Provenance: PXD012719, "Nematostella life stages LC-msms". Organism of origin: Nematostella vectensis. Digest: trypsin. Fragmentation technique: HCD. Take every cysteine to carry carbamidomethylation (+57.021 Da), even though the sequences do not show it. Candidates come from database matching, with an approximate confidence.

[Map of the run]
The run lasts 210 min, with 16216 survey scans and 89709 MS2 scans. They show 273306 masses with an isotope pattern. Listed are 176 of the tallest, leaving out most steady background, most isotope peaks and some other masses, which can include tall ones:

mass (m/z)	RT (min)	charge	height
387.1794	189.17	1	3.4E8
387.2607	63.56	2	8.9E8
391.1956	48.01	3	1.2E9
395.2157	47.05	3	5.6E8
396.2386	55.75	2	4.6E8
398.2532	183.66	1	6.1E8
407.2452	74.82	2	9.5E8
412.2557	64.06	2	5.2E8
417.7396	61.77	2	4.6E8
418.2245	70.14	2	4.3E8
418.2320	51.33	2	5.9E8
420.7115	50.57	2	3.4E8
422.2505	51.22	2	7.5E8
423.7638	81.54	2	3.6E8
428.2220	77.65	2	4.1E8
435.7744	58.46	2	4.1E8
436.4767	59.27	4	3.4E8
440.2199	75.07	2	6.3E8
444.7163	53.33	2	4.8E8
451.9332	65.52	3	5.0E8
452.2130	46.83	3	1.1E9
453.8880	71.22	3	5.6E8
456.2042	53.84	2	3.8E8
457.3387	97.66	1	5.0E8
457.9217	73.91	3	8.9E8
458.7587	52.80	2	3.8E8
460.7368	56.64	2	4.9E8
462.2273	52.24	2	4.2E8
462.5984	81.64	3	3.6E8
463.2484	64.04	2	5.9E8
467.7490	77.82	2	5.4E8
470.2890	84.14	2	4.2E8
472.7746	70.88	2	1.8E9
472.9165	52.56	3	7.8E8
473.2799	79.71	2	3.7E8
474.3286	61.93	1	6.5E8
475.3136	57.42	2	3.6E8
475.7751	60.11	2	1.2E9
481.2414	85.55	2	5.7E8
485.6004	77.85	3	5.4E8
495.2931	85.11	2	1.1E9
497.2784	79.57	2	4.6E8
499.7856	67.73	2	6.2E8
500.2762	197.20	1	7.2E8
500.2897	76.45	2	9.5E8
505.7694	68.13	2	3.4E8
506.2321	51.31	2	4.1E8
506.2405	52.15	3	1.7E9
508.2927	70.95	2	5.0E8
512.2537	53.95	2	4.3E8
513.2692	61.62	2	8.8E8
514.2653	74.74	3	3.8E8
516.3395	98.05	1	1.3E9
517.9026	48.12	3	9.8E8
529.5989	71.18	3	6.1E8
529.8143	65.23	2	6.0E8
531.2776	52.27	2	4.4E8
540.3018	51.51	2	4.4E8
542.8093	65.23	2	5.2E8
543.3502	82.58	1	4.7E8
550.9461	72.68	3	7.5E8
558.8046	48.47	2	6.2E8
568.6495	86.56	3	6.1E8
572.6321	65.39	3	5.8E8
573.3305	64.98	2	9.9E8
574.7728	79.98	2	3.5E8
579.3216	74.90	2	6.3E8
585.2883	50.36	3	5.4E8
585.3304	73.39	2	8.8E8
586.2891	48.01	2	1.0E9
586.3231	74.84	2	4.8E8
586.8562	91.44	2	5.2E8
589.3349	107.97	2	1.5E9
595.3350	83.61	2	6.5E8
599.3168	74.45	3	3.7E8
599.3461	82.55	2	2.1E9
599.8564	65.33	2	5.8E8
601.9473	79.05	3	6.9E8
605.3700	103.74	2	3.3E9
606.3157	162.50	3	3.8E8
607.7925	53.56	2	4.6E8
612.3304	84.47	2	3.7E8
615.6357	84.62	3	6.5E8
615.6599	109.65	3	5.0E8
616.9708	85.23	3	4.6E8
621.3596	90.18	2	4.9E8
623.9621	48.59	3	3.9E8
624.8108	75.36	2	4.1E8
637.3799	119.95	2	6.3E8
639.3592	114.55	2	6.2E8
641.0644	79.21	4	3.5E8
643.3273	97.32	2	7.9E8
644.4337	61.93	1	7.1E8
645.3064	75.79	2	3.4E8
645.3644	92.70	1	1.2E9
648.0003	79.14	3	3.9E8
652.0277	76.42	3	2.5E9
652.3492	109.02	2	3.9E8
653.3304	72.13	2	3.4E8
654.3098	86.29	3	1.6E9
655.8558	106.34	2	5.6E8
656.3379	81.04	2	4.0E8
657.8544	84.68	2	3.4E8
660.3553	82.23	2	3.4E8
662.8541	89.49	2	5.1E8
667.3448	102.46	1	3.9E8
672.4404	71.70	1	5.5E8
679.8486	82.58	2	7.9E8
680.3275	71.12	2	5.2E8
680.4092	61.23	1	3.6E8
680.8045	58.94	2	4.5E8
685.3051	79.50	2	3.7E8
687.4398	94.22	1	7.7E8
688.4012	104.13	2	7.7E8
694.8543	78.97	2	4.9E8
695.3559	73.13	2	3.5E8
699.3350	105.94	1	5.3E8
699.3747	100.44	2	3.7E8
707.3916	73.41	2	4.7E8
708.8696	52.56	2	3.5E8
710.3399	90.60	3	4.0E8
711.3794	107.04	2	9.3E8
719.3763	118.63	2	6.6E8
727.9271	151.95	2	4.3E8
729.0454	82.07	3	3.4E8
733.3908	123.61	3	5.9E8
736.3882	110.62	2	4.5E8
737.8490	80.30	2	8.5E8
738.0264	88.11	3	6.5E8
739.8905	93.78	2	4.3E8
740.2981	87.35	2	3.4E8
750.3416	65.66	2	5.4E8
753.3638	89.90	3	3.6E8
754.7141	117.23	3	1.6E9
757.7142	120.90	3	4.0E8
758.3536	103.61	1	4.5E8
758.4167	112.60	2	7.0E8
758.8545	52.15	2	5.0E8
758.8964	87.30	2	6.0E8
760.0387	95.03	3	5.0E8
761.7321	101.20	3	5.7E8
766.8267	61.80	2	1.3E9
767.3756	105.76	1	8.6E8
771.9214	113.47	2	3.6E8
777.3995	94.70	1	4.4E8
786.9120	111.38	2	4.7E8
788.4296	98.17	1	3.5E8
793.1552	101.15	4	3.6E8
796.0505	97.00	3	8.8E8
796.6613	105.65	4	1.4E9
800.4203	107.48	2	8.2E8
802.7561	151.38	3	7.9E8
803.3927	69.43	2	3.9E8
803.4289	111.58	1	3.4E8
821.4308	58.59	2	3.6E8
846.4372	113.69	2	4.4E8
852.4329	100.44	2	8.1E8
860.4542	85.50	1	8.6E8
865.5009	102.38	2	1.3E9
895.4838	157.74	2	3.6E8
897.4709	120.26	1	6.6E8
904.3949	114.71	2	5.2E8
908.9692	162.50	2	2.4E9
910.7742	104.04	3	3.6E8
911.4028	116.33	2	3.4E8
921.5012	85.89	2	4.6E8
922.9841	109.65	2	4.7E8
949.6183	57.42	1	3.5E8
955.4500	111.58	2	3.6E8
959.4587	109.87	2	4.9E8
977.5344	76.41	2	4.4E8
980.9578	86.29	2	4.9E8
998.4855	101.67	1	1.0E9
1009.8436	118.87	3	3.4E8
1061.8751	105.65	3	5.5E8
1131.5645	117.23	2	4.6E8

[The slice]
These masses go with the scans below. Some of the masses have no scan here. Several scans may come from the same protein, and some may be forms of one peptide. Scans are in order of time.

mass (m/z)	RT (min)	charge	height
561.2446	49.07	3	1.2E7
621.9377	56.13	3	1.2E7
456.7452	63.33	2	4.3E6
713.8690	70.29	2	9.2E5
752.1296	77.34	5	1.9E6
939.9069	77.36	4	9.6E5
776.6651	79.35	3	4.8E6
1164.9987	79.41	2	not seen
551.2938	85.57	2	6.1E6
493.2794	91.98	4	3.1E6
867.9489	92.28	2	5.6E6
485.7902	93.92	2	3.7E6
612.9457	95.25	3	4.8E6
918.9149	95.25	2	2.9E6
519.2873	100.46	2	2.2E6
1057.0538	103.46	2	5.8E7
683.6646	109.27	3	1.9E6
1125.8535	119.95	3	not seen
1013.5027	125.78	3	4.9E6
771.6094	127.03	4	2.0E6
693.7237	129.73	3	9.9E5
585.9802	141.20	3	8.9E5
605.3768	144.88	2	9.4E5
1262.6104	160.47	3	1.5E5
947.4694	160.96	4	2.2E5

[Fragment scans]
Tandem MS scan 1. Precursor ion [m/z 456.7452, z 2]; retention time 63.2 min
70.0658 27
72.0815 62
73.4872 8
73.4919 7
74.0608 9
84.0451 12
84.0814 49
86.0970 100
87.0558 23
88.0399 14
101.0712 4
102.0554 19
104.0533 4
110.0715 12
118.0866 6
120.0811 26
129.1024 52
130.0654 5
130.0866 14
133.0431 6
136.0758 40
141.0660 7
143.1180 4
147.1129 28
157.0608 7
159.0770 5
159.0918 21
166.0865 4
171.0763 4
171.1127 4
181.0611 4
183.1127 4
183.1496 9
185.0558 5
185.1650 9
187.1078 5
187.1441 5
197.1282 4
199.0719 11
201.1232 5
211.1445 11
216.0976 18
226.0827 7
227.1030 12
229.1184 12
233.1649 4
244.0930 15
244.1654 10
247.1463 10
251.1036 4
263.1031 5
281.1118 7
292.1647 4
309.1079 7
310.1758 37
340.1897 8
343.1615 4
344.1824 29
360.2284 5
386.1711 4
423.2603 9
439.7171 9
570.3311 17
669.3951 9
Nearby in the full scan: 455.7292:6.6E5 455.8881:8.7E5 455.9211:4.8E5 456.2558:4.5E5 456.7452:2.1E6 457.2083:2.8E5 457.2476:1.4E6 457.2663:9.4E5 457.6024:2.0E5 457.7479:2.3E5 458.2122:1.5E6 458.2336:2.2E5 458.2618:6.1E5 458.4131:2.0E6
Interpreted peaks:
* 72.08 = immonium V
* 84.05 = immonium E-H2O
* 84.08 = immonium K-NH3
* 86.10 = immonium L/I
* 87.06 = a1
* 102.06 = immonium E
* 120.08 = immonium F
* 129.10 = y1-H2O
* 130.09 = y1-NH3
* 136.08 = immonium Y
* 147.11 = y1
* 201.12 = EV-CO internal
* 216.10 = a2
* 226.08 = b2-H2O
* 229.12 = EV internal
* 244.09 = b2
* 247.15 = VF internal
* 292.16 = y2-H2O
* 310.18 = y2
* 343.16 = b3
* 360.23 = VFI internal
* 423.26 = y3
* 570.33 = y4
* 669.40 = y5
Peptide call: NEVFIYK (confidence 99%)

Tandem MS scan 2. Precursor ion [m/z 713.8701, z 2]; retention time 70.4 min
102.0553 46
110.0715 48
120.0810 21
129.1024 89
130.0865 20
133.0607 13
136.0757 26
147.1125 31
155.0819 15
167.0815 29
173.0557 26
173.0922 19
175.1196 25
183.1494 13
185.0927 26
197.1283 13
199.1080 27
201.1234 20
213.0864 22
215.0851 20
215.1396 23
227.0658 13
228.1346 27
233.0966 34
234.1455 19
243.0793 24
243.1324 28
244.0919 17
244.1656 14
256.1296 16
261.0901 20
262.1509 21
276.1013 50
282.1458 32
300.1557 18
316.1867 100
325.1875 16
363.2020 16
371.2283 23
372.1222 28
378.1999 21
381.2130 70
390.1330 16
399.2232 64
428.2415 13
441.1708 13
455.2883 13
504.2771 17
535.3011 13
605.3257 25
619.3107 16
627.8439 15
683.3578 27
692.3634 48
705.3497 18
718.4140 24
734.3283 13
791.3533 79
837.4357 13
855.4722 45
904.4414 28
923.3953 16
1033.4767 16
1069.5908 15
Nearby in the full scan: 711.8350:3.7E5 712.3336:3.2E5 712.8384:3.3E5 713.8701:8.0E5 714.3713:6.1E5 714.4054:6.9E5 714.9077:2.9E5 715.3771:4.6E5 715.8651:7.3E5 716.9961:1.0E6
Interpreted peaks:
* 102.06 = immonium E
* 110.07 = immonium H
* 129.10 = y1-H2O
* 130.09 = y1-NH3
* 147.11 = y1
* 173.06 = b1
* 234.15 = y2
* 378.20 = y4
* 428.24 = y8(2+)
* 441.17 = b4-H2O
* 535.30 = y10(2+)
* 605.33 = y6
* 627.84 = y12(2+)
* 705.35 = prec-NH3(2+)
* 718.41 = y7
* 855.47 = y8
* 1069.59 = y10
Peptide call: [+43.0058]-EGQTIHINIGSSK (confidence 90%)

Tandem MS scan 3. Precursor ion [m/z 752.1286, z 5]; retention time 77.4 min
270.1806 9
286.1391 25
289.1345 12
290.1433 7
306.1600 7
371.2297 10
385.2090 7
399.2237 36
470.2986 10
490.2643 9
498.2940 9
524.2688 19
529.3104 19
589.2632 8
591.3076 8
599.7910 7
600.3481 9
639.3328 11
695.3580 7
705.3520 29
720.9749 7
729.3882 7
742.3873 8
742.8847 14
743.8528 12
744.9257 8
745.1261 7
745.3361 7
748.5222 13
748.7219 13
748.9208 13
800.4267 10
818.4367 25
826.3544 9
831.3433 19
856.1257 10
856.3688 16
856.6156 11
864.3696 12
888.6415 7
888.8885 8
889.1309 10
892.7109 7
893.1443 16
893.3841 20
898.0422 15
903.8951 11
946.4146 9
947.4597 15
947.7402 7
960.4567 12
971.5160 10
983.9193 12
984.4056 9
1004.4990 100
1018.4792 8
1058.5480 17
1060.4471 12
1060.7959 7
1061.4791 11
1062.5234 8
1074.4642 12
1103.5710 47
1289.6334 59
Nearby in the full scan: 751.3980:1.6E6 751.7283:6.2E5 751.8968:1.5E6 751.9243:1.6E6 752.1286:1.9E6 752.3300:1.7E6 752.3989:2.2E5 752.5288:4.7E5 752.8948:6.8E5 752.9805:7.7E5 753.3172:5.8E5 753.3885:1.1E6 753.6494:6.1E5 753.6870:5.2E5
Interpreted peaks:
* 306.16 = a2
* 529.31 = y5
* 599.79 = y11(2+)
* 600.35 = y6
* 720.97 = y19(3+)
* 729.39 = y7
* 800.43 = y8
* 831.34 = y22(3+)
* 864.37 = y23(3+)
* 898.04 = y24(3+)
* 903.90 = y16(2+)
* 960.46 = y9
* 983.92 = y17(2+)
Peptide call: WFDKPNQFTVSEDGHCGVCYEHTCAEAPTVGR isolated at M+2 (confidence 80%); alternatively WFDKPN[+0.9840]QFTVSEDGHCGVCYEHTCAEAPTVGR isolated at M+1 (confidence 5%)
The extra dalton could be deamidation or an isotope peak.

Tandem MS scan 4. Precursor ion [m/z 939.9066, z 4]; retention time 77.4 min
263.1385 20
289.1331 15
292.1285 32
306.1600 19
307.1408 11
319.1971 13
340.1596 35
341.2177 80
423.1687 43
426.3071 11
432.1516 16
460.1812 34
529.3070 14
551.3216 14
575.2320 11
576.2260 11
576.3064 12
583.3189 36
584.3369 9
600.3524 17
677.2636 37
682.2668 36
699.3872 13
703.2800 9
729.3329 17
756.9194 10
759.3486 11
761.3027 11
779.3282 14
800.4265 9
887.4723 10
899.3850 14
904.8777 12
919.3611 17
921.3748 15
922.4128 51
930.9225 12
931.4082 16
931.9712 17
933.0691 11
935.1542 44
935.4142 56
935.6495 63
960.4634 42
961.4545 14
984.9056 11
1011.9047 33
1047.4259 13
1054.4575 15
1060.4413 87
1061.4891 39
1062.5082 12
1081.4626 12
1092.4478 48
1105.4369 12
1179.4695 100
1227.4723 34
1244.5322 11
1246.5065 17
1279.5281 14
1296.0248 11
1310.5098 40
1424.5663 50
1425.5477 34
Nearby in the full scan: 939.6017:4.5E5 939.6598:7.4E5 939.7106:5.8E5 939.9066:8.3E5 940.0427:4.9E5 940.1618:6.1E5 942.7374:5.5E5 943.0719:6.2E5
Interpreted peaks:
* 306.16 = a2
* 423.17 = VCY internal
* 432.15 = CAEA internal
* 529.31 = y5
* 583.32 = y6-NH3
* 600.35 = y6
* 800.43 = y8
* 935.15 = prec-H2O(4+)
* 935.41 = prec-NH3(4+)
* 960.46 = y9
* 1060.44 = y28(3+)
* 1061.49 = y10
* 1246.51 = y22(2+)
* 1279.53 = b21(2+)
* 1296.02 = y23(2+)
Peptide call: WFDKPN[+0.9840]QFTVSEDGHCGVCYEHTCAEAPTVGR isolated at M+1 (confidence 55%); alternatively WFDKPNQFTVSEDGHCGVCYEHTCAEAPTVGR isolated at M+2 (confidence 20%); alternatively WFDKPNQ[+0.9840]FTVSEDGHCGVCYEHTCAEAPTVGR isolated at M+1 (confidence 15%)
The extra dalton could be deamidation or an isotope peak.

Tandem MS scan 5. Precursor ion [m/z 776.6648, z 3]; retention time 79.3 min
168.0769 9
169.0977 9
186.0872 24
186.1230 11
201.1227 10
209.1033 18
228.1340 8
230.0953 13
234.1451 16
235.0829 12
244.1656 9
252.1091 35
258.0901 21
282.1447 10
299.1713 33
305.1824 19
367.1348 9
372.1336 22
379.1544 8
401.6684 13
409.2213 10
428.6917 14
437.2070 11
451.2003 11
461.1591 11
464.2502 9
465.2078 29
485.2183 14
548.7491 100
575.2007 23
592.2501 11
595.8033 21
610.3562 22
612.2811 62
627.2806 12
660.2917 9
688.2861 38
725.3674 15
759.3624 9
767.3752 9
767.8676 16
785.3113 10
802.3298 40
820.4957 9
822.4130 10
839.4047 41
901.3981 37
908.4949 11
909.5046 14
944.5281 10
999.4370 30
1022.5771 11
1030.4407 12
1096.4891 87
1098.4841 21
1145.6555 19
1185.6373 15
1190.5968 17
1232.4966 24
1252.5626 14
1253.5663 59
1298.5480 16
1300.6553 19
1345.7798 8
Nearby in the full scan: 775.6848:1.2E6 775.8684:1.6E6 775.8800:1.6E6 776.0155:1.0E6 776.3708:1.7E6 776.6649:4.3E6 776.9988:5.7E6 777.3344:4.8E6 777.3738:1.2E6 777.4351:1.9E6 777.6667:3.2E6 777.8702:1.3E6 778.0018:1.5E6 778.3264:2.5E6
Interpreted peaks:
* 228.13 = NI internal
* 230.10 = PC-CO internal
* 234.15 = y2
* 252.11 = HN internal
* 258.09 = PC internal
* 305.18 = y3
* 372.13 = PCN internal
* 401.67 = b6(2+)
* 451.20 = b7(2+)
* 461.16 = b3
* 465.21 = y4
* 485.22 = PCNI internal
* 548.75 = y9(2+)
* 575.20 = b4
* 612.28 = y5
* 660.29 = a5
* 688.29 = b5
* 725.37 = y6
* 802.33 = b6
* 839.40 = y7
* 901.40 = b7
* 999.44 = y8
* 1030.44 = b8
* 1096.49 = y9
* 1232.50 = b10
* 1298.55 = y11
Peptide call: YCHNINVESDPCNIFCASK (confidence 99%)

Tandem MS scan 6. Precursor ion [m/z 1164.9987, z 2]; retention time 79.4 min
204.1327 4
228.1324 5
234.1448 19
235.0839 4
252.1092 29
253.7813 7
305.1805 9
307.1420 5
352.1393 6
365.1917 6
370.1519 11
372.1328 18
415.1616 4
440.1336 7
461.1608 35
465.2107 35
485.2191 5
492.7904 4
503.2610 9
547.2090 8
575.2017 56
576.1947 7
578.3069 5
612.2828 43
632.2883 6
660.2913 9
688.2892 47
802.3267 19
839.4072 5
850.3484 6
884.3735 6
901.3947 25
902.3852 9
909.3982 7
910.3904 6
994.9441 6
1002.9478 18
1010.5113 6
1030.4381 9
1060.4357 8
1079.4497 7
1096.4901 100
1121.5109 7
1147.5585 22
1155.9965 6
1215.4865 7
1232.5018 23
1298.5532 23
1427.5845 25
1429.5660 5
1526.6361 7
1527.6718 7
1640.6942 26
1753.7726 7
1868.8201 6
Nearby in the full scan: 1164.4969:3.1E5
Interpreted peaks:
* 228.13 = NI internal
* 234.14 = y2
* 252.11 = HN internal
* 305.18 = y3
* 365.19 = HNI internal
* 372.13 = PCN internal
* 461.16 = b3
* 465.21 = y4
* 485.22 = PCNI internal
* 547.21 = a4
* 575.20 = b4
* 612.28 = y5
* 632.29 = PCNIF internal
* 660.29 = a5
* 688.29 = b5
* 802.33 = b6
* 839.41 = y7
* 850.35 = b14-NH3(2+)
* 884.37 = b7-NH3
* 901.39 = b7
* 1002.95 = y17(2+)
* 1030.44 = b8
* 1079.45 = y9-NH3
* 1096.49 = y9
* 1156.00 = prec-NH3(2+)
* 1215.49 = b10-NH3
* 1232.50 = b10
* 1298.55 = y11
* 1427.58 = y12
* 1526.64 = y13
* 1640.69 = y14
* 1753.77 = y15
Peptide call: YCHNINVESDPCNIFCASK isolated at M+1 (confidence 99%)

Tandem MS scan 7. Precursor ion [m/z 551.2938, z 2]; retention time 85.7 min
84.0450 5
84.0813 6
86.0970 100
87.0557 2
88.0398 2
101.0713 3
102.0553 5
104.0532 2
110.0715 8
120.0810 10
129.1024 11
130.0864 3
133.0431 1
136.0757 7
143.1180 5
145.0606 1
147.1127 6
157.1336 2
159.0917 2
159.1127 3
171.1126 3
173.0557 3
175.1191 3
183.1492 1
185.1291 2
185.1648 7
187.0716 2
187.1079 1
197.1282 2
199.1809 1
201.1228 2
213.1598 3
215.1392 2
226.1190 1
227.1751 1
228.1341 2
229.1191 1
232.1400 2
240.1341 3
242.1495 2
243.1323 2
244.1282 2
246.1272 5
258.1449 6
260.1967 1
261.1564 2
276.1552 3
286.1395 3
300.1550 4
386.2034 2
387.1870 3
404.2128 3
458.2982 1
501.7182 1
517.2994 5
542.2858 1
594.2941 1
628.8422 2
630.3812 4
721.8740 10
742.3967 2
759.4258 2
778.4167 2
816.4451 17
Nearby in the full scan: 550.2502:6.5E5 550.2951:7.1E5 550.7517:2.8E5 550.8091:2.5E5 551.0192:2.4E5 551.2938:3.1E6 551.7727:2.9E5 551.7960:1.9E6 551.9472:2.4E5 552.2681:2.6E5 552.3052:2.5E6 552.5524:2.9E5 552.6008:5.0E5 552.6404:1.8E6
Interpreted peaks:
* 84.05 = immonium E-H2O
* 84.08 = immonium K-NH3
* 86.10 = immonium L/I
* 88.04 = a1
* 101.07 = immonium Q
* 102.06 = immonium E
* 129.10 = y1-H2O
* 130.09 = y1-NH3
* 143.12 = GI-CO internal
* 145.06 = a2
* 147.11 = y1
* 171.11 = GI internal
* 173.06 = b2
* 187.07 = GE internal
* 199.18 = IL-CO internal
* 215.14 = EI-CO internal
* 227.18 = IL internal
* 228.13 = GIG internal
* 242.15 = LQ internal
* 243.13 = EI internal
* 258.14 = a3
* 276.16 = y2
* 286.14 = b3
* 300.16 = IGE internal
* 386.20 = y3-H2O
* 387.19 = y3-NH3
* 404.21 = y3
* 517.30 = y4
* 542.29 = prec-H2O(2+)
* 630.38 = y5
* 742.40 = y6-NH3
* 759.43 = y6
* 816.45 = y7
Peptide call: DGIGEILQEK (confidence 99%)

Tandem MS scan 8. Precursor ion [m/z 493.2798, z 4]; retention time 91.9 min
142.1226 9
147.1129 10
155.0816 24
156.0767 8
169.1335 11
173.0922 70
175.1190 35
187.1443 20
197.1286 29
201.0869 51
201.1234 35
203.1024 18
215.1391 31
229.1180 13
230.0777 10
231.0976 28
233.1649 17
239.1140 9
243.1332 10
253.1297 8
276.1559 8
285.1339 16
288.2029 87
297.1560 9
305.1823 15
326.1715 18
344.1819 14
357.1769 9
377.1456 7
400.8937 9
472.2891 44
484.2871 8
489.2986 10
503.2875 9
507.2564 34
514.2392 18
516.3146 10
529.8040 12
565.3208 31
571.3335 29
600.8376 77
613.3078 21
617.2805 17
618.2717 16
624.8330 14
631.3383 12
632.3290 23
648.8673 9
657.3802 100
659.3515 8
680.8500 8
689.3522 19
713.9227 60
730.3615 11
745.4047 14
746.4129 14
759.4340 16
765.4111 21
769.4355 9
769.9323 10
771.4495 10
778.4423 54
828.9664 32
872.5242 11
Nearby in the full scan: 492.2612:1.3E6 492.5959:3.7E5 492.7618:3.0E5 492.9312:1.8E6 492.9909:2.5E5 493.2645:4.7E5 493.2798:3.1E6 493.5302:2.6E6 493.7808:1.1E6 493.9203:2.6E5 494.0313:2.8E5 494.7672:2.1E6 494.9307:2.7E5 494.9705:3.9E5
Interpreted peaks:
* 173.09 = a2
* 175.12 = y1
* 187.14 = LT-CO internal
* 197.13 = LT-H2O internal
* 201.09 = b2
* 203.10 = TE-CO internal
* 215.14 = LT internal
* 231.10 = TE internal
* 243.13 = EL internal
* 326.17 = ELT-H2O internal
* 344.18 = ELT internal
* 400.89 = y10(3+)
* 472.29 = y7(2+)
* 529.80 = y8(2+)
* 565.32 = y9(2+)
* 600.84 = y10(2+)
* 648.87 = y11-NH3(2+)
* 657.38 = y11(2+)
* 713.92 = y12(2+)
* 769.44 = y13-H2O(2+)
* 769.93 = y13-NH3(2+)
* 778.44 = y13(2+)
* 828.97 = y14(2+)
Peptide call: AELTEILAADKLEELRR (confidence 99%)

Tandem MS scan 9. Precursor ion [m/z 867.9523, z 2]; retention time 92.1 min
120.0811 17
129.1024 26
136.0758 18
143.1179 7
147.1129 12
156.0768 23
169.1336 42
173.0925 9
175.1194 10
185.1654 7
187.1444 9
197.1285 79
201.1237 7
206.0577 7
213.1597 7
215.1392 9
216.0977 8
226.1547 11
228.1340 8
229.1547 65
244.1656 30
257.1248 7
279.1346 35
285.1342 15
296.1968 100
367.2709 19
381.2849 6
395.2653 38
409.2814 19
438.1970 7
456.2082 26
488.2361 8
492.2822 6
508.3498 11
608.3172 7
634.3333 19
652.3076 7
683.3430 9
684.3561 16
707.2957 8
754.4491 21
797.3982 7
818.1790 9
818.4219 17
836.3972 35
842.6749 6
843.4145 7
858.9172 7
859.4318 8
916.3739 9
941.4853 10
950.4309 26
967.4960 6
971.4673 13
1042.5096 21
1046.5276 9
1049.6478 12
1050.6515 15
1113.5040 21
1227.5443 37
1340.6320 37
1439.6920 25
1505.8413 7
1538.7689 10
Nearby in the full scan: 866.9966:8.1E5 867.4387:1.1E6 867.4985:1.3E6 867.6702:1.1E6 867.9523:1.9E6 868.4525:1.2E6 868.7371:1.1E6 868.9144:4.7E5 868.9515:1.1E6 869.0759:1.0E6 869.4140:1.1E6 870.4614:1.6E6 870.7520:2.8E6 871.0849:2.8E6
Interpreted peaks:
* 120.08 = immonium F
* 129.10 = y1-H2O
* 136.08 = immonium Y
* 147.11 = y1
* 169.13 = a2
* 185.17 = VI-CO internal
* 197.13 = b2
* 213.16 = VI internal
* 226.15 = y2-H2O
* 228.13 = IN internal
* 244.17 = y2
* 296.20 = b3
* 367.27 = a4
* 395.27 = b4
* 409.28 = PVVI internal
* 492.28 = y4
* 508.35 = b5
* 652.31 = y5
* 818.42 = y14(2+)
* 836.40 = y7
* 859.43 = prec-NH3(2+)
* 1113.50 = y9
* 1227.54 = y10
* 1340.63 = y11
* 1439.69 = y12
* 1538.77 = y13
Peptide call: VPVVINYNPSCTFPK (confidence 99%)

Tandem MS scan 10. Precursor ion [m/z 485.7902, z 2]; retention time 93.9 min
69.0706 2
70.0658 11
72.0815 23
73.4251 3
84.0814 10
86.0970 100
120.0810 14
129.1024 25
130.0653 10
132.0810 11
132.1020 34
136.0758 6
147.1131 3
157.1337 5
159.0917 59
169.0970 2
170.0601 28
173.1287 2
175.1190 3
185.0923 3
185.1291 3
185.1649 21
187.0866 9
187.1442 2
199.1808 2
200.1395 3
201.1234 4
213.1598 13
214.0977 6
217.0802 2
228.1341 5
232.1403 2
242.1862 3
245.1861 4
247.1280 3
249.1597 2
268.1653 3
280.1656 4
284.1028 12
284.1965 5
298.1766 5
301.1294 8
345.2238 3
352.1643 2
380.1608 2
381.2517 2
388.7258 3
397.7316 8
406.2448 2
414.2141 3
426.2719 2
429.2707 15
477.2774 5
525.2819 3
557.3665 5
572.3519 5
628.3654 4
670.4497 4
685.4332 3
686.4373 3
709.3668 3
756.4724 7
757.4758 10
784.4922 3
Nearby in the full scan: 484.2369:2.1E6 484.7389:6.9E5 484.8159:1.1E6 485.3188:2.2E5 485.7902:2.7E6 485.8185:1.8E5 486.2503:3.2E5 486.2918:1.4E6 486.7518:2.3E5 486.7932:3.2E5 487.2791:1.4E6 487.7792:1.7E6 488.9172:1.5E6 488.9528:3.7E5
Interpreted peaks:
* 70.07 = immonium P
* 84.08 = immonium K-NH3
* 86.10 = immonium L/I
* 132.10 = y1
* 159.09 = immonium W
* 173.13 = SI-CO internal
* 185.09 = PS internal
* 200.14 = NL-CO internal
* 201.12 = SI internal
* 228.13 = NL internal
* 242.19 = LK internal
* 245.19 = y2
* 280.17 = PSI-H2O internal
* 284.10 = b2-NH3
* 298.18 = PSI internal
* 301.13 = b2
* 414.21 = b3
* 426.27 = LKPS internal
* 429.27 = y4
* 477.28 = prec-NH3(2+)
* 525.28 = b4-NH3
* 557.37 = y5
* 670.45 = y6
* 709.37 = b6-NH3
* 784.49 = y7
Peptide call: WNLKPSIL (confidence 99%)

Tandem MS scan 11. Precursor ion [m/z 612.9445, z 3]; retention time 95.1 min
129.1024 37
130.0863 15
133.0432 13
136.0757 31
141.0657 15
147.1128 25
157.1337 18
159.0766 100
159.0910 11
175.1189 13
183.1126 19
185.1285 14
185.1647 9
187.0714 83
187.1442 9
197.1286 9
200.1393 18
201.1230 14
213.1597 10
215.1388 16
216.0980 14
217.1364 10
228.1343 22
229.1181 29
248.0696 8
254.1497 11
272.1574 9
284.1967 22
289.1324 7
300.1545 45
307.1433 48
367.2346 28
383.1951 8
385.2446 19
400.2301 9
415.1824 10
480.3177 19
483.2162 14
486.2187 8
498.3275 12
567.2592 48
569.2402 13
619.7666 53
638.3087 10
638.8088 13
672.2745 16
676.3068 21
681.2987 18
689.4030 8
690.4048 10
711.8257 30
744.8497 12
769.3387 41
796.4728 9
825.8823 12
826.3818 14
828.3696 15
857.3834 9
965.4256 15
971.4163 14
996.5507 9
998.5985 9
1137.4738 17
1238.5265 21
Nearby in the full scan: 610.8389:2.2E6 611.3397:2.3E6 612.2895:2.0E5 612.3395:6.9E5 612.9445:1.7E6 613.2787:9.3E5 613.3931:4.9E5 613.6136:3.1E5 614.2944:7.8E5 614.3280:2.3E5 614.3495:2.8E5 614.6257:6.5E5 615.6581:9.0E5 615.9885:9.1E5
Interpreted peaks:
* 129.10 = y1-H2O
* 130.09 = y1-NH3
* 133.04 = immonium C(cam)
* 136.08 = immonium Y
* 147.11 = y1
* 157.13 = AL-CO internal
* 159.08 = a2
* 185.13 = AL internal
* 187.07 = b2
* 187.14 = IT-CO internal
* 197.13 = IT-H2O internal
* 201.12 = LD-CO internal
* 215.14 = IT internal
* 229.12 = LD internal
* 272.16 = a3
* 289.13 = y2-H2O
* 300.15 = b3
* 307.14 = y2
* 415.18 = b4
* 483.22 = y7(2+)
* 486.22 = b5
* 567.26 = y4
* 569.24 = y9(2+)
* 619.77 = y10(2+)
* 676.31 = y11(2+)
* 681.30 = y5
* 711.83 = y12(2+)
* 769.34 = y13(2+)
* 825.88 = y14(2+)
* 826.38 = y14(2+) isotope
* 828.37 = y6
* 965.43 = y7
* 1137.47 = y9
* 1238.53 = y10
Peptide call: DALDAITGDHFNPYCK (confidence 99%)

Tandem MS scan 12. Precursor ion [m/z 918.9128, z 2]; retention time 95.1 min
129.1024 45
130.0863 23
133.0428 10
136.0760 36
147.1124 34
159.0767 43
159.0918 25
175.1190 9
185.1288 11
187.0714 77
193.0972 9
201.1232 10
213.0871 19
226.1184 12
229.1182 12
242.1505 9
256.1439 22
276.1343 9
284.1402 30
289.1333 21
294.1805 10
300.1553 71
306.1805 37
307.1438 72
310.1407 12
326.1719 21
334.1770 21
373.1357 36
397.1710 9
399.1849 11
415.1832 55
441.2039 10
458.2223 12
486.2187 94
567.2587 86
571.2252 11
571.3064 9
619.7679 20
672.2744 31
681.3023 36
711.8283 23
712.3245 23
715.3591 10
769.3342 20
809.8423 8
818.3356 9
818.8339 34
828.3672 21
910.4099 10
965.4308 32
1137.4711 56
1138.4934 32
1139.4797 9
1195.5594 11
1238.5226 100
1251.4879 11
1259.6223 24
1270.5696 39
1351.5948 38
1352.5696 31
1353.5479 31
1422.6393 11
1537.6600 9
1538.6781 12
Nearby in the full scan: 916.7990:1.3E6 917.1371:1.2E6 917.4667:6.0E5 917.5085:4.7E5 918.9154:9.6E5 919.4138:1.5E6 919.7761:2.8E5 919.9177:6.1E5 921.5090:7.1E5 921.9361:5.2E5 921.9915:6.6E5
Same neutral mass as scan 11, at another charge and at about the same time. Shared peaks include scan 11's y5, y6, y7, y9, y10, y10(2+), y12(2+) and y13(2+).
Interpreted peaks:
* 129.10 = y1-H2O
* 130.09 = y1-NH3
* 133.04 = immonium C(cam)
* 136.08 = immonium Y
* 147.11 = y1
* 159.08 = a2
* 185.13 = AL internal
* 187.07 = b2
* 201.12 = LD-CO internal
* 229.12 = LD internal
* 289.13 = y2-H2O
* 300.16 = b3
* 307.14 = y2
* 397.17 = b4-H2O
* 415.18 = b4
* 458.22 = a5
* 486.22 = b5
* 567.26 = y4
* 619.77 = y10(2+)
* 681.30 = y5
* 711.83 = y12(2+)
* 712.32 = y12(2+) isotope
* 769.33 = y13(2+)
* 828.37 = y6
* 910.41 = prec-NH3(2+)
* 965.43 = y7
* 1137.47 = y9
* 1238.52 = y10
* 1270.57 = b12
* 1351.59 = y11
* 1422.64 = y12
* 1537.66 = y13
Peptide call: DALDAITGDHFNPYCK (confidence 99%)

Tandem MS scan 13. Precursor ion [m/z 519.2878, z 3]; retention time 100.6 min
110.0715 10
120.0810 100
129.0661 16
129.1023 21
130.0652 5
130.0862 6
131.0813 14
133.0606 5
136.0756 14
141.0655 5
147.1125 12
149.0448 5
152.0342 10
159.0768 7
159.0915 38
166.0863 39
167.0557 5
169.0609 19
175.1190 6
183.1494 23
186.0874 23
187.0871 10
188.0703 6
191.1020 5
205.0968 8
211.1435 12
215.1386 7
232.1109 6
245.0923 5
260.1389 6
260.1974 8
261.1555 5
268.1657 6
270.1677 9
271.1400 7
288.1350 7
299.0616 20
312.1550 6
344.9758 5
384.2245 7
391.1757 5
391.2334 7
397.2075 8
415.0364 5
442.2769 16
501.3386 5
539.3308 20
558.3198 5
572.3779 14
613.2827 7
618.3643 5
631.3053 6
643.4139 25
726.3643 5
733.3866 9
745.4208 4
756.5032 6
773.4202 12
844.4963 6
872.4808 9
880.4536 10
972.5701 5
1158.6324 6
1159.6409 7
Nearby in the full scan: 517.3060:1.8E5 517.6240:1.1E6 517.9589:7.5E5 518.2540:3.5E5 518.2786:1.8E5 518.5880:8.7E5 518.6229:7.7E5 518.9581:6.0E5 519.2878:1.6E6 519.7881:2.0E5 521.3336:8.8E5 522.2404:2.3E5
Interpreted peaks:
* 129.10 = y1-H2O
* 130.09 = y1-NH3
* 147.11 = y1
* 169.06 = b2-NH3
* 186.09 = b2
* 260.20 = y2
* 501.34 = y4
* 572.38 = y5
* 643.41 = y6
* 756.50 = y7
* 972.57 = y9
* 1158.63 = y11
* 1159.64 = y11 isotope
Peptide call: GQPLGESEIAAQLLK isolated at M+2 (confidence 90%)

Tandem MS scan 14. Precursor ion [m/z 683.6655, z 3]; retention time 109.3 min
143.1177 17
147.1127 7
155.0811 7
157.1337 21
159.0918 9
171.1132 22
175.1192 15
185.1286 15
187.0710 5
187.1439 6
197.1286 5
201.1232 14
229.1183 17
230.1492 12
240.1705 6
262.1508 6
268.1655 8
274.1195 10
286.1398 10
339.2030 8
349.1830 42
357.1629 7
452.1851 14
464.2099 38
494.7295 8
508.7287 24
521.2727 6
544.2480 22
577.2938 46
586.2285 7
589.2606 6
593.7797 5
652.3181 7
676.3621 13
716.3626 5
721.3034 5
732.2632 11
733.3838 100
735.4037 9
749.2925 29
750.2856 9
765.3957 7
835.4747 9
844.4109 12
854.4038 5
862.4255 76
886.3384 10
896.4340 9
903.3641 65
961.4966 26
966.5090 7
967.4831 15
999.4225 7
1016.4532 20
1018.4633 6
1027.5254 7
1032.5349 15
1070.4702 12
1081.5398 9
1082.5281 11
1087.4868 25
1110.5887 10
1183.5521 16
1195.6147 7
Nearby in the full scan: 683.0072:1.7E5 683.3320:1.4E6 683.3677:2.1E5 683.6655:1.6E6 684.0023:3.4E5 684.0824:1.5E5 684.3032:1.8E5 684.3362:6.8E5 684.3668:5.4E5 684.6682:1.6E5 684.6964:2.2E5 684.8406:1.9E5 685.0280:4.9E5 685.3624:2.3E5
Interpreted peaks:
* 143.12 = GL-CO internal
* 155.08 = PG internal
* 157.13 = LA-CO internal
* 171.11 = GL internal
* 175.12 = y1
* 185.13 = LA internal
* 187.07 = EG internal
* 197.13 = PV internal
* 201.12 = VE-CO internal
* 229.12 = VE internal
* 262.15 = y2
* 268.17 = PGL internal
* 286.14 = VEG internal
* 339.20 = PGLA internal
* 349.18 = y3
* 357.16 = b3
* 464.21 = y4
* 577.29 = y5
* 586.23 = b5
* 589.26 = PVDNY internal
* 676.36 = y6
* 716.36 = y7-NH3
* 732.26 = b6-NH3
* 733.38 = y7
* 749.29 = b6
* 844.41 = y8-H2O
* 862.43 = y8
* 886.34 = b8-NH3
* 903.36 = b8
* 961.50 = y9
* 999.42 = b9-NH3
* 1016.45 = b9
* 1032.53 = y10
* 1070.47 = b10-NH3
* 1087.49 = b10
Peptide call: CPVDNYPGLAVEGVLDSSR isolated at M+1 (confidence 99%)

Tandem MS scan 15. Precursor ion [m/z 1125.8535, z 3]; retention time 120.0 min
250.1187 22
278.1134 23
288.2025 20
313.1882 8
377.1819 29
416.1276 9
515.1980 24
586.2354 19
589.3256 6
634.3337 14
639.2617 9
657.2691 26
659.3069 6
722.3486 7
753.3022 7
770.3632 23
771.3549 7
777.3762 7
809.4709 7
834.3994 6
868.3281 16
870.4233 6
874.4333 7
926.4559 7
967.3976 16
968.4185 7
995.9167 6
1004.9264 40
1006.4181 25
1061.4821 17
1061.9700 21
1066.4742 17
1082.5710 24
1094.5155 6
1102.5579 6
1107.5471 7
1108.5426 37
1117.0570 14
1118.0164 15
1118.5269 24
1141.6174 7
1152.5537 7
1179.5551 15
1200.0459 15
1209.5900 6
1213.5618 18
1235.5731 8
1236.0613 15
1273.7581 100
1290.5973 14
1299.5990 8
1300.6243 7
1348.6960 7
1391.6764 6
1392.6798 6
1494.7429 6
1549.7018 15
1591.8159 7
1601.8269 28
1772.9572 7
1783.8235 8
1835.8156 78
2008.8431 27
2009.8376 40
Interpreted peaks:
* 250.12 = a2
* 278.11 = b2
* 288.20 = y2
* 313.19 = AIQ internal
* 377.18 = b3
* 777.38 = b7
* 995.92 = y17-H2O(2+)
* 1004.93 = y17(2+)
* 1118.02 = y19(2+)
* 1118.53 = y19(2+) isotope
* 1549.70 = y13
* 2008.84 = y17
* 2009.84 = y17 isotope
Peptide call: NYVSEAIQAYIIPSCDAHQSEYLASCDLR isolated at M+2 (confidence 75%); alternatively NYVSEAIQ[+0.9840]AYIIPSCDAHQSEYLASCDLR isolated at M+1 (confidence 10%)
The extra dalton could be deamidation or an isotope peak.

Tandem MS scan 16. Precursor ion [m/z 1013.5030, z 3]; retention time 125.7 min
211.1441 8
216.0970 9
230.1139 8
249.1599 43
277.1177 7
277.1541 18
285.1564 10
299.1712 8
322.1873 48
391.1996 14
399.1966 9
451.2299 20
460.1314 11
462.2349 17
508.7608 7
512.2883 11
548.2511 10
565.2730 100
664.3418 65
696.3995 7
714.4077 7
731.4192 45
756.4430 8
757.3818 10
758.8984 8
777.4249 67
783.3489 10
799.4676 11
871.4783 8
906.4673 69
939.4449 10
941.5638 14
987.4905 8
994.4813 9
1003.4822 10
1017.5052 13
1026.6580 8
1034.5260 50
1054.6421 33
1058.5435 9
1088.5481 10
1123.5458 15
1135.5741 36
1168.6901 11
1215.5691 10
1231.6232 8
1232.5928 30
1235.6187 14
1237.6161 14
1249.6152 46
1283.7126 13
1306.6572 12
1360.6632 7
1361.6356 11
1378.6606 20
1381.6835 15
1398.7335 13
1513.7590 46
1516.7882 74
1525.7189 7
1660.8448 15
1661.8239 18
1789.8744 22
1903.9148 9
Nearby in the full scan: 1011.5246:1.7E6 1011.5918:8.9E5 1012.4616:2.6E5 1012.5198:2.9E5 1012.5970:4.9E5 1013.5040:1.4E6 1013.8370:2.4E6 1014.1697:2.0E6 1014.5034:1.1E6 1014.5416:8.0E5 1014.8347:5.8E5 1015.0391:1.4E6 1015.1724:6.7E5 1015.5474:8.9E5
Interpreted peaks:
* 211.14 = PL internal
* 216.10 = NT internal
* 230.11 = TQ internal
* 249.16 = a2
* 277.12 = FE internal
* 277.15 = b2
* 299.17 = LNA internal
* 322.19 = y2
* 391.20 = b3
* 451.23 = y3
* 460.13 = NDDD internal
* 462.23 = b4
* 508.76 = y8-H2O(2+)
* 548.25 = y4-NH3
* 565.27 = y4
* 664.34 = y5
* 731.42 = b6
* 757.38 = b13(2+)
* 777.42 = y6
* 906.47 = y7
* 941.56 = b8
* 994.48 = b17-NH3(2+)
* 1017.51 = y8-NH3
* 1034.53 = y8
* 1054.64 = b9
* 1135.57 = y9
* 1168.69 = b10
* 1232.59 = y20(2+)
* 1237.62 = b21(2+)
* 1249.62 = y10
* 1283.71 = b11
* 1361.64 = y11-NH3
* 1378.66 = y11
* 1381.68 = y23(2+)
* 1398.73 = b12
* 1513.76 = b13
* 1525.72 = y12
* 1660.84 = b14
* 1789.87 = b15
* 1903.91 = b16
Peptide call: YLNAIRPLINDDDFENTQELVNEFR (confidence 99%)

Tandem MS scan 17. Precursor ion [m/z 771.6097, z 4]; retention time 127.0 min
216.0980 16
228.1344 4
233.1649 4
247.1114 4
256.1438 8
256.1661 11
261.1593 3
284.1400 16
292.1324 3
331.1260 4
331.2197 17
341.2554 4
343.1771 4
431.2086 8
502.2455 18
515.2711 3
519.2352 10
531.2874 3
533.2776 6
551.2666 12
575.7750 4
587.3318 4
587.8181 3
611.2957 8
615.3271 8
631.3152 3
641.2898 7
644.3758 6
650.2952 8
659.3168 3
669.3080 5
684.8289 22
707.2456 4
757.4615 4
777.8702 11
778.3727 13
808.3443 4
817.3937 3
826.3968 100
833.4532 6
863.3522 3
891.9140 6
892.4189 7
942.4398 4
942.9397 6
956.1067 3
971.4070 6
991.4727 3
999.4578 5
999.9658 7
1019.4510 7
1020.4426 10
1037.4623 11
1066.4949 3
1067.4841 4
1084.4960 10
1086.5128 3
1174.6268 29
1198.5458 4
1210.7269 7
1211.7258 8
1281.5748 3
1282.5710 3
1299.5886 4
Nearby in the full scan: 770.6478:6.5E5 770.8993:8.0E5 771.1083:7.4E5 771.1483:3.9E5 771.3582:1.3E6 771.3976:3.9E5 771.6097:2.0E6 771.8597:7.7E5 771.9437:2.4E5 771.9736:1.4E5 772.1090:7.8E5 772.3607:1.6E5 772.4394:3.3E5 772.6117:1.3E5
Interpreted peaks:
* 216.10 = b2
* 228.13 = LN internal
* 256.14 = PW-CO internal
* 284.14 = PW internal
* 331.13 = b3
* 331.22 = y2
* 431.21 = PWF internal
* 502.25 = PWFA internal
* 515.27 = y4-H2O
* 519.24 = y8(2+)
* 533.28 = y4
* 551.27 = y13(3+)
* 575.78 = y9(2+)
* 611.30 = y10(2+)
* 615.33 = PWFAI internal
* 641.29 = b11-H2O(2+)
* 650.30 = b11(2+)
* 684.83 = y11(2+)
* 777.87 = y12(2+)
* 778.37 = y12(2+) isotope
* 808.34 = b7
* 817.39 = y13-H2O(2+)
* 826.40 = y13(2+)
* 891.91 = y14(2+)
* 892.42 = y14(2+) isotope
* 942.44 = y15(2+)
* 942.94 = y15(2+) isotope
* 956.11 = y23(3+)
* 971.41 = b8
* 999.46 = y16(2+)
* 999.97 = y16(2+) isotope
* 1019.45 = y8-H2O
* 1020.44 = y8-NH3
* 1037.46 = y8
* 1084.50 = b9
* 1198.55 = b10
* 1281.57 = b11-H2O
* 1282.57 = b11-H2O isotope
* 1299.59 = b11
Peptide call: SQDSFKDYLNTMPWFAIPYEDSDRR isolated at M+2 (confidence 99%)

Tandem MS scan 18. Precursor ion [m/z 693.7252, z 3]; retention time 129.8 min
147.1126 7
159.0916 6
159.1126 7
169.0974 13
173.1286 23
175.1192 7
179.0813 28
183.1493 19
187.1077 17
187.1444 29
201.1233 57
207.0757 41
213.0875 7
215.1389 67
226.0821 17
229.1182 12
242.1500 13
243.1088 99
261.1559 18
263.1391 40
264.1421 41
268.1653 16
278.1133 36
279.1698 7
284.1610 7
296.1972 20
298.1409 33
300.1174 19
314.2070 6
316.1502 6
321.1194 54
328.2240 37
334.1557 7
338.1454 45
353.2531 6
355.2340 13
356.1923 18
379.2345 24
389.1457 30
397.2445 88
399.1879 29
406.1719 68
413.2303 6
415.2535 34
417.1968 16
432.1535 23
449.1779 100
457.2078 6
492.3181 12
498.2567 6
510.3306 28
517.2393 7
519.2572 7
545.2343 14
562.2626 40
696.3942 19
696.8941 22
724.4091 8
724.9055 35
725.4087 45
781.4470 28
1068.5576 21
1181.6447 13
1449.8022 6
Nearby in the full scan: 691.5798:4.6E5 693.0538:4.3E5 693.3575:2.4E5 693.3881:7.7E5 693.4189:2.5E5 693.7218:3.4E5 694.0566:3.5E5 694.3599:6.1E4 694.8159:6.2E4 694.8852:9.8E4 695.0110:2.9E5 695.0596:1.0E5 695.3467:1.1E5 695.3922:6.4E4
Interpreted peaks:
* 147.11 = y1
* 159.11 = a2
* 169.10 = b2-H2O
* 187.11 = b2
* 261.16 = y2
* 298.14 = b3-H2O
* 316.15 = b3
* 399.19 = b4-H2O
* 417.20 = b4
* 498.26 = b5-H2O
* 696.39 = y12(2+)
* 696.89 = y12(2+) isotope
* 724.41 = y6
* 724.91 = y13(2+)
* 725.41 = y13(2+) isotope
* 781.45 = y14(2+)
* 1068.56 = y9
* 1181.64 = y10
Peptide call: VSETVIGPILCAIHQVVNK isolated at M+2 (confidence 99%)

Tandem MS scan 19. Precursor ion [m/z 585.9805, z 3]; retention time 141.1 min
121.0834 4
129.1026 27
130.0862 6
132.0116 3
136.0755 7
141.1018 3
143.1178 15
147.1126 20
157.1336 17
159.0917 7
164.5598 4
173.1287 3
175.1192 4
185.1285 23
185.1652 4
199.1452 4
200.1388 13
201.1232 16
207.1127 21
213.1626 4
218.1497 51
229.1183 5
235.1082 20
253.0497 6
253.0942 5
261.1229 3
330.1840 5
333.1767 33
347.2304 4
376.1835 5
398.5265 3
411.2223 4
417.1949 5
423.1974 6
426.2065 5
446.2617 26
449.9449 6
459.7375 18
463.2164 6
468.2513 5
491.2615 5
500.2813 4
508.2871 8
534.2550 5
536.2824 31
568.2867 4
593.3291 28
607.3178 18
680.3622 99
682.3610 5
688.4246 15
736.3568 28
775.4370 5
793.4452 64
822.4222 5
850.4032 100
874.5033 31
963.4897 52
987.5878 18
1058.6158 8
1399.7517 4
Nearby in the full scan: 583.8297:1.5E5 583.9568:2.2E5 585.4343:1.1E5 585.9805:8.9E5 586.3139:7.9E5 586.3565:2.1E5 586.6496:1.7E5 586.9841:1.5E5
Interpreted peaks:
* 129.10 = y1-H2O
* 130.09 = y1-NH3
* 143.12 = a2
* 147.11 = y1
* 157.13 = IA-CO internal
* 185.13 = IA internal
* 200.14 = y2-H2O
* 201.12 = y2-NH3
* 207.11 = SF-CO internal
* 218.15 = y2
* 229.12 = LD internal
* 235.11 = SF internal
* 253.09 = DH internal
* 333.18 = y3
* 376.18 = FLD internal
* 417.19 = b8-NH3(2+)
* 423.20 = b4
* 446.26 = y4
* 463.22 = SFLD internal
* 508.29 = a5
* 536.28 = b5
* 593.33 = y5
* 607.32 = b6
* 680.36 = y6
* 736.36 = b7
* 775.44 = y7-H2O
* 793.45 = y7
* 850.40 = b8
* 963.49 = b9
Peptide call: GLDHIAENILSFLDAK (confidence 99%)

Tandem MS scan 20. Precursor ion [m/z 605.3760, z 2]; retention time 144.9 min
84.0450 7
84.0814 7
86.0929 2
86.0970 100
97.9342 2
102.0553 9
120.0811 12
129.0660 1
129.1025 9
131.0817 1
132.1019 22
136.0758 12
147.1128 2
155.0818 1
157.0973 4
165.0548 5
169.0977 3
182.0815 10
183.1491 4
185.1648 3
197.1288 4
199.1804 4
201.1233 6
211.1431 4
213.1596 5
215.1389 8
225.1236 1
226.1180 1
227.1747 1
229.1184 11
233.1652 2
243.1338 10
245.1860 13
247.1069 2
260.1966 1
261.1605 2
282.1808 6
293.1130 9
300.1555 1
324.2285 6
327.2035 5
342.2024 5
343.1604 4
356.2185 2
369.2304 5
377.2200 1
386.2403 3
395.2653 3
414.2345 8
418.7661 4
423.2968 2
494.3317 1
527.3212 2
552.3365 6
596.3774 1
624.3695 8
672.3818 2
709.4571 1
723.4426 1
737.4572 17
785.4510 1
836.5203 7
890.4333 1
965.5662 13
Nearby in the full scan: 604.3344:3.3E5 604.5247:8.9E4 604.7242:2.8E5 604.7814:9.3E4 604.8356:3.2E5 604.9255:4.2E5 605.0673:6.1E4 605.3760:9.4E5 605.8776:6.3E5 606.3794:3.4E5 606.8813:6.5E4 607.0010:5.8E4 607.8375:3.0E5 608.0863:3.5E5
Interpreted peaks:
* 84.05 = immonium E-H2O
* 84.08 = immonium K-NH3
* 86.10 = immonium L/I
* 102.06 = immonium E
* 132.10 = y1
* 183.15 = LP-CO internal
* 185.16 = LV-CO internal
* 201.12 = VE-CO internal
* 211.14 = LP internal
* 213.16 = LV internal
* 215.14 = EL-CO internal
* 225.12 = EL-H2O internal
* 226.12 = b2-H2O
* 227.17 = y2-H2O
* 229.12 = VE internal
* 243.13 = EL internal
* 245.19 = y2
* 324.23 = LPI internal
* 342.20 = LVE internal
* 356.22 = y3-H2O
* 369.23 = b7(2+)
* 386.24 = a4
* 414.23 = b4
* 418.77 = b8(2+)
* 423.30 = PILV internal
* 552.34 = PILVE internal
* 596.38 = prec-H2O(2+)
* 624.37 = b6
* 709.46 = a7
* 737.46 = b7
* 836.52 = b8
* 965.57 = b9
Peptide call: DKGLPILVELL (confidence 99%)

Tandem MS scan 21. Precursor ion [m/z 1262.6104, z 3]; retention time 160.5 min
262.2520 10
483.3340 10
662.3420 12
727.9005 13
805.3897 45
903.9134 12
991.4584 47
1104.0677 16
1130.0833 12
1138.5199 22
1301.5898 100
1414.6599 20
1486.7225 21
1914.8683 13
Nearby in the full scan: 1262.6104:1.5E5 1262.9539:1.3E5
Interpreted peaks:
* 662.34 = b12-H2O(2+)
* 727.90 = b13(2+)
* 805.39 = y7
* 991.46 = y9
* 1138.52 = y10
* 1301.59 = y11
* 1414.66 = y12
Peptide call: IKPYDDLNPITALIVN[+0.9840]EETCAIYFADGEEETLK (confidence 45%); alternatively IKPYDDLNPITALIVNEETCAIYFADGEEETLK isolated at M+1 (confidence 10%)
The extra dalton could be deamidation or an isotope peak.

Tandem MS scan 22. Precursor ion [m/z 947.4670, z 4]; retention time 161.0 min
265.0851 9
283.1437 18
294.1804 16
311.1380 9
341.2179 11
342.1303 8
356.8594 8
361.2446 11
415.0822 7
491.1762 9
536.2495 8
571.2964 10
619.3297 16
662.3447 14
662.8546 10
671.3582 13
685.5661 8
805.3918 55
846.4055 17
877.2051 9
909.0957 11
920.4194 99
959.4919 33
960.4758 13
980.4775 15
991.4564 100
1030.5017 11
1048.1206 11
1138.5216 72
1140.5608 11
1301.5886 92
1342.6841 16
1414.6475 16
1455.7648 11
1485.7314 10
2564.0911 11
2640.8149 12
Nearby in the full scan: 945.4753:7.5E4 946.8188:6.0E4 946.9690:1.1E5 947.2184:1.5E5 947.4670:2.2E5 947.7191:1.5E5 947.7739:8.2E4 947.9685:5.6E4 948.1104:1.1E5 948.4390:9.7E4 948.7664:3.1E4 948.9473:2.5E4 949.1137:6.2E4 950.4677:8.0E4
Interpreted peaks:
* 283.14 = YF-CO internal
* 311.14 = YF internal
* 361.24 = y3
* 491.18 = PYDD internal
* 619.33 = y5
* 805.39 = y7
* 920.42 = y8
* 960.48 = b8
* 991.46 = y9
* 1138.52 = y10
* 1301.59 = y11
* 1342.68 = b12
* 1455.76 = b13
Peptide call: IKPYDDLN[+0.9840]PITALIVNEETCAIYFADGEEETLK isolated at M+1 (confidence 80%); alternatively IKPYDDLNPITALIVNEETCAIYFADGEEETLK isolated at M+2 (confidence 5%)
The extra dalton could be deamidation or an isotope peak.

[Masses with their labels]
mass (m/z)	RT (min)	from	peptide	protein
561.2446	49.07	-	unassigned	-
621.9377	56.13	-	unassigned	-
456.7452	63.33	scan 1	NEVFIYK	NECAP PHear domain-containing protein (A7SIZ0)
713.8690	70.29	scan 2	[+43.0058]-EGQTIHINIGSSK	NECAP PHear domain-containing protein (A7SIZ0)
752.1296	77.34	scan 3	WFDKPNQFTVSEDGHCGVCYEHTCAEAPTVGR isolated at M+2 (uncertain)	Choline/carnitine acyltransferase domain-containing protein (A7RW65)
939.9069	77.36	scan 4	WFDKPN[+0.9840]QFTVSEDGHCGVCYEHTCAEAPTVGR isolated at M+1 (uncertain)	Choline/carnitine acyltransferase domain-containing protein (A7RW65)
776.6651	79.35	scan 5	YCHNINVESDPCNIFCASK	Uncharacterized protein (A7SRE2)
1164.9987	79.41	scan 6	YCHNINVESDPCNIFCASK isolated at M+1	Uncharacterized protein (A7SRE2)
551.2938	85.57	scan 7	DGIGEILQEK	a variant or close relative of Choline/carnitine acyltransferase domain-containing protein (A7RW65)
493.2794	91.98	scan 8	AELTEILAADKLEELRR	Xaa-Pro aminopeptidase 1 (A7SQ75)
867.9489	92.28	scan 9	VPVVINYNPSCTFPK	Choline/carnitine acyltransferase domain-containing protein (A7RW65)
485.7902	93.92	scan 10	WNLKPSIL	Choline/carnitine acyltransferase domain-containing protein (A7RW65)
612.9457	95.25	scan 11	DALDAITGDHFNPYCK	Uncharacterized protein (A7SRE2)
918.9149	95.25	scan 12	DALDAITGDHFNPYCK	Uncharacterized protein (A7SRE2)
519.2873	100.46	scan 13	GQPLGESEIAAQLLK isolated at M+2	a variant or close relative of Choline/carnitine acyltransferase domain-containing protein (A7RW65)
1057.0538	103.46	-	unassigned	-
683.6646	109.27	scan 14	CPVDNYPGLAVEGVLDSSR isolated at M+1	NECAP PHear domain-containing protein (A7SIZ0)
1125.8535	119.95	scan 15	NYVSEAIQAYIIPSCDAHQSEYLASCDLR isolated at M+2 (uncertain)	Xaa-Pro aminopeptidase 1 (A7SQ75)
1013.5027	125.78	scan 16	YLNAIRPLINDDDFENTQELVNEFR	Choline/carnitine acyltransferase domain-containing protein (A7RW65)
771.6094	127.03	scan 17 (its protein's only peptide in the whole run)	SQDSFKDYLNTMPWFAIPYEDSDRR isolated at M+2	Nucleoredoxin (A7S2B8) (rests on one peptide)
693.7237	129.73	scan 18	VSETVIGPILCAIHQVVNK isolated at M+2	Uncharacterized protein (A7S9K2)
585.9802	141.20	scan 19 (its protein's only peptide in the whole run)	GLDHIAENILSFLDAK	F-box domain-containing protein (A7RIJ5) (rests on one peptide)
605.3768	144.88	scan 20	DKGLPILVELL	Uncharacterized protein (A7S9K2)
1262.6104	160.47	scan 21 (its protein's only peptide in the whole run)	IKPYDDLNPITALIVN[+0.9840]EETCAIYFADGEEETLK (only a guess)	Nucleoredoxin (A7S2B8), if the peptide is right (rests on one peptide)
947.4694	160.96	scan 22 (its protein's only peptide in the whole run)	IKPYDDLN[+0.9840]PITALIVNEETCAIYFADGEEETLK isolated at M+1 (uncertain)	Nucleoredoxin (A7S2B8) (rests on one peptide)

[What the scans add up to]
- Scans 1, 2 and 14: 3 peptides of NECAP PHear domain-containing protein (NEMVEDRAFT_v1g171064, A7SIZ0). These scans cover residues 14-20, 71-89 and 155-167 of its 270 residues.
- Scans 3, 4, 7, 9, 10, 13 and 16: 6 peptides of Choline/carnitine acyltransferase domain-containing protein (NEMVEDRAFT_v1g95805, A7RW65) or of its close relatives.
- Scans 5, 6, 11 and 12: 2 peptides of Uncharacterized protein (NEMVEDRAFT_v1g246919, A7SRE2). These scans cover residues 175-193 and 358-373 of its 405 residues.
- Scans 8 and 15: 2 peptides of Xaa-Pro aminopeptidase 1 (NEMVEDRAFT_v1g173120, A7SQ75). These scans cover residues 20-48 and 381-397 of its 656 residues.
- Scans 17 and 22: 2 peptides of Nucleoredoxin (NEMVEDRAFT_v1g184789, A7S2B8). These scans cover residues 219-243 and 289-321 of its 415 residues. Scan 21 may belong here too.
- Scans 18 and 20: 2 peptides of Uncharacterized protein (NEMVEDRAFT_v1g50978, A7S9K2). These scans cover residues 342-352 and 404-422 of its 480 residues.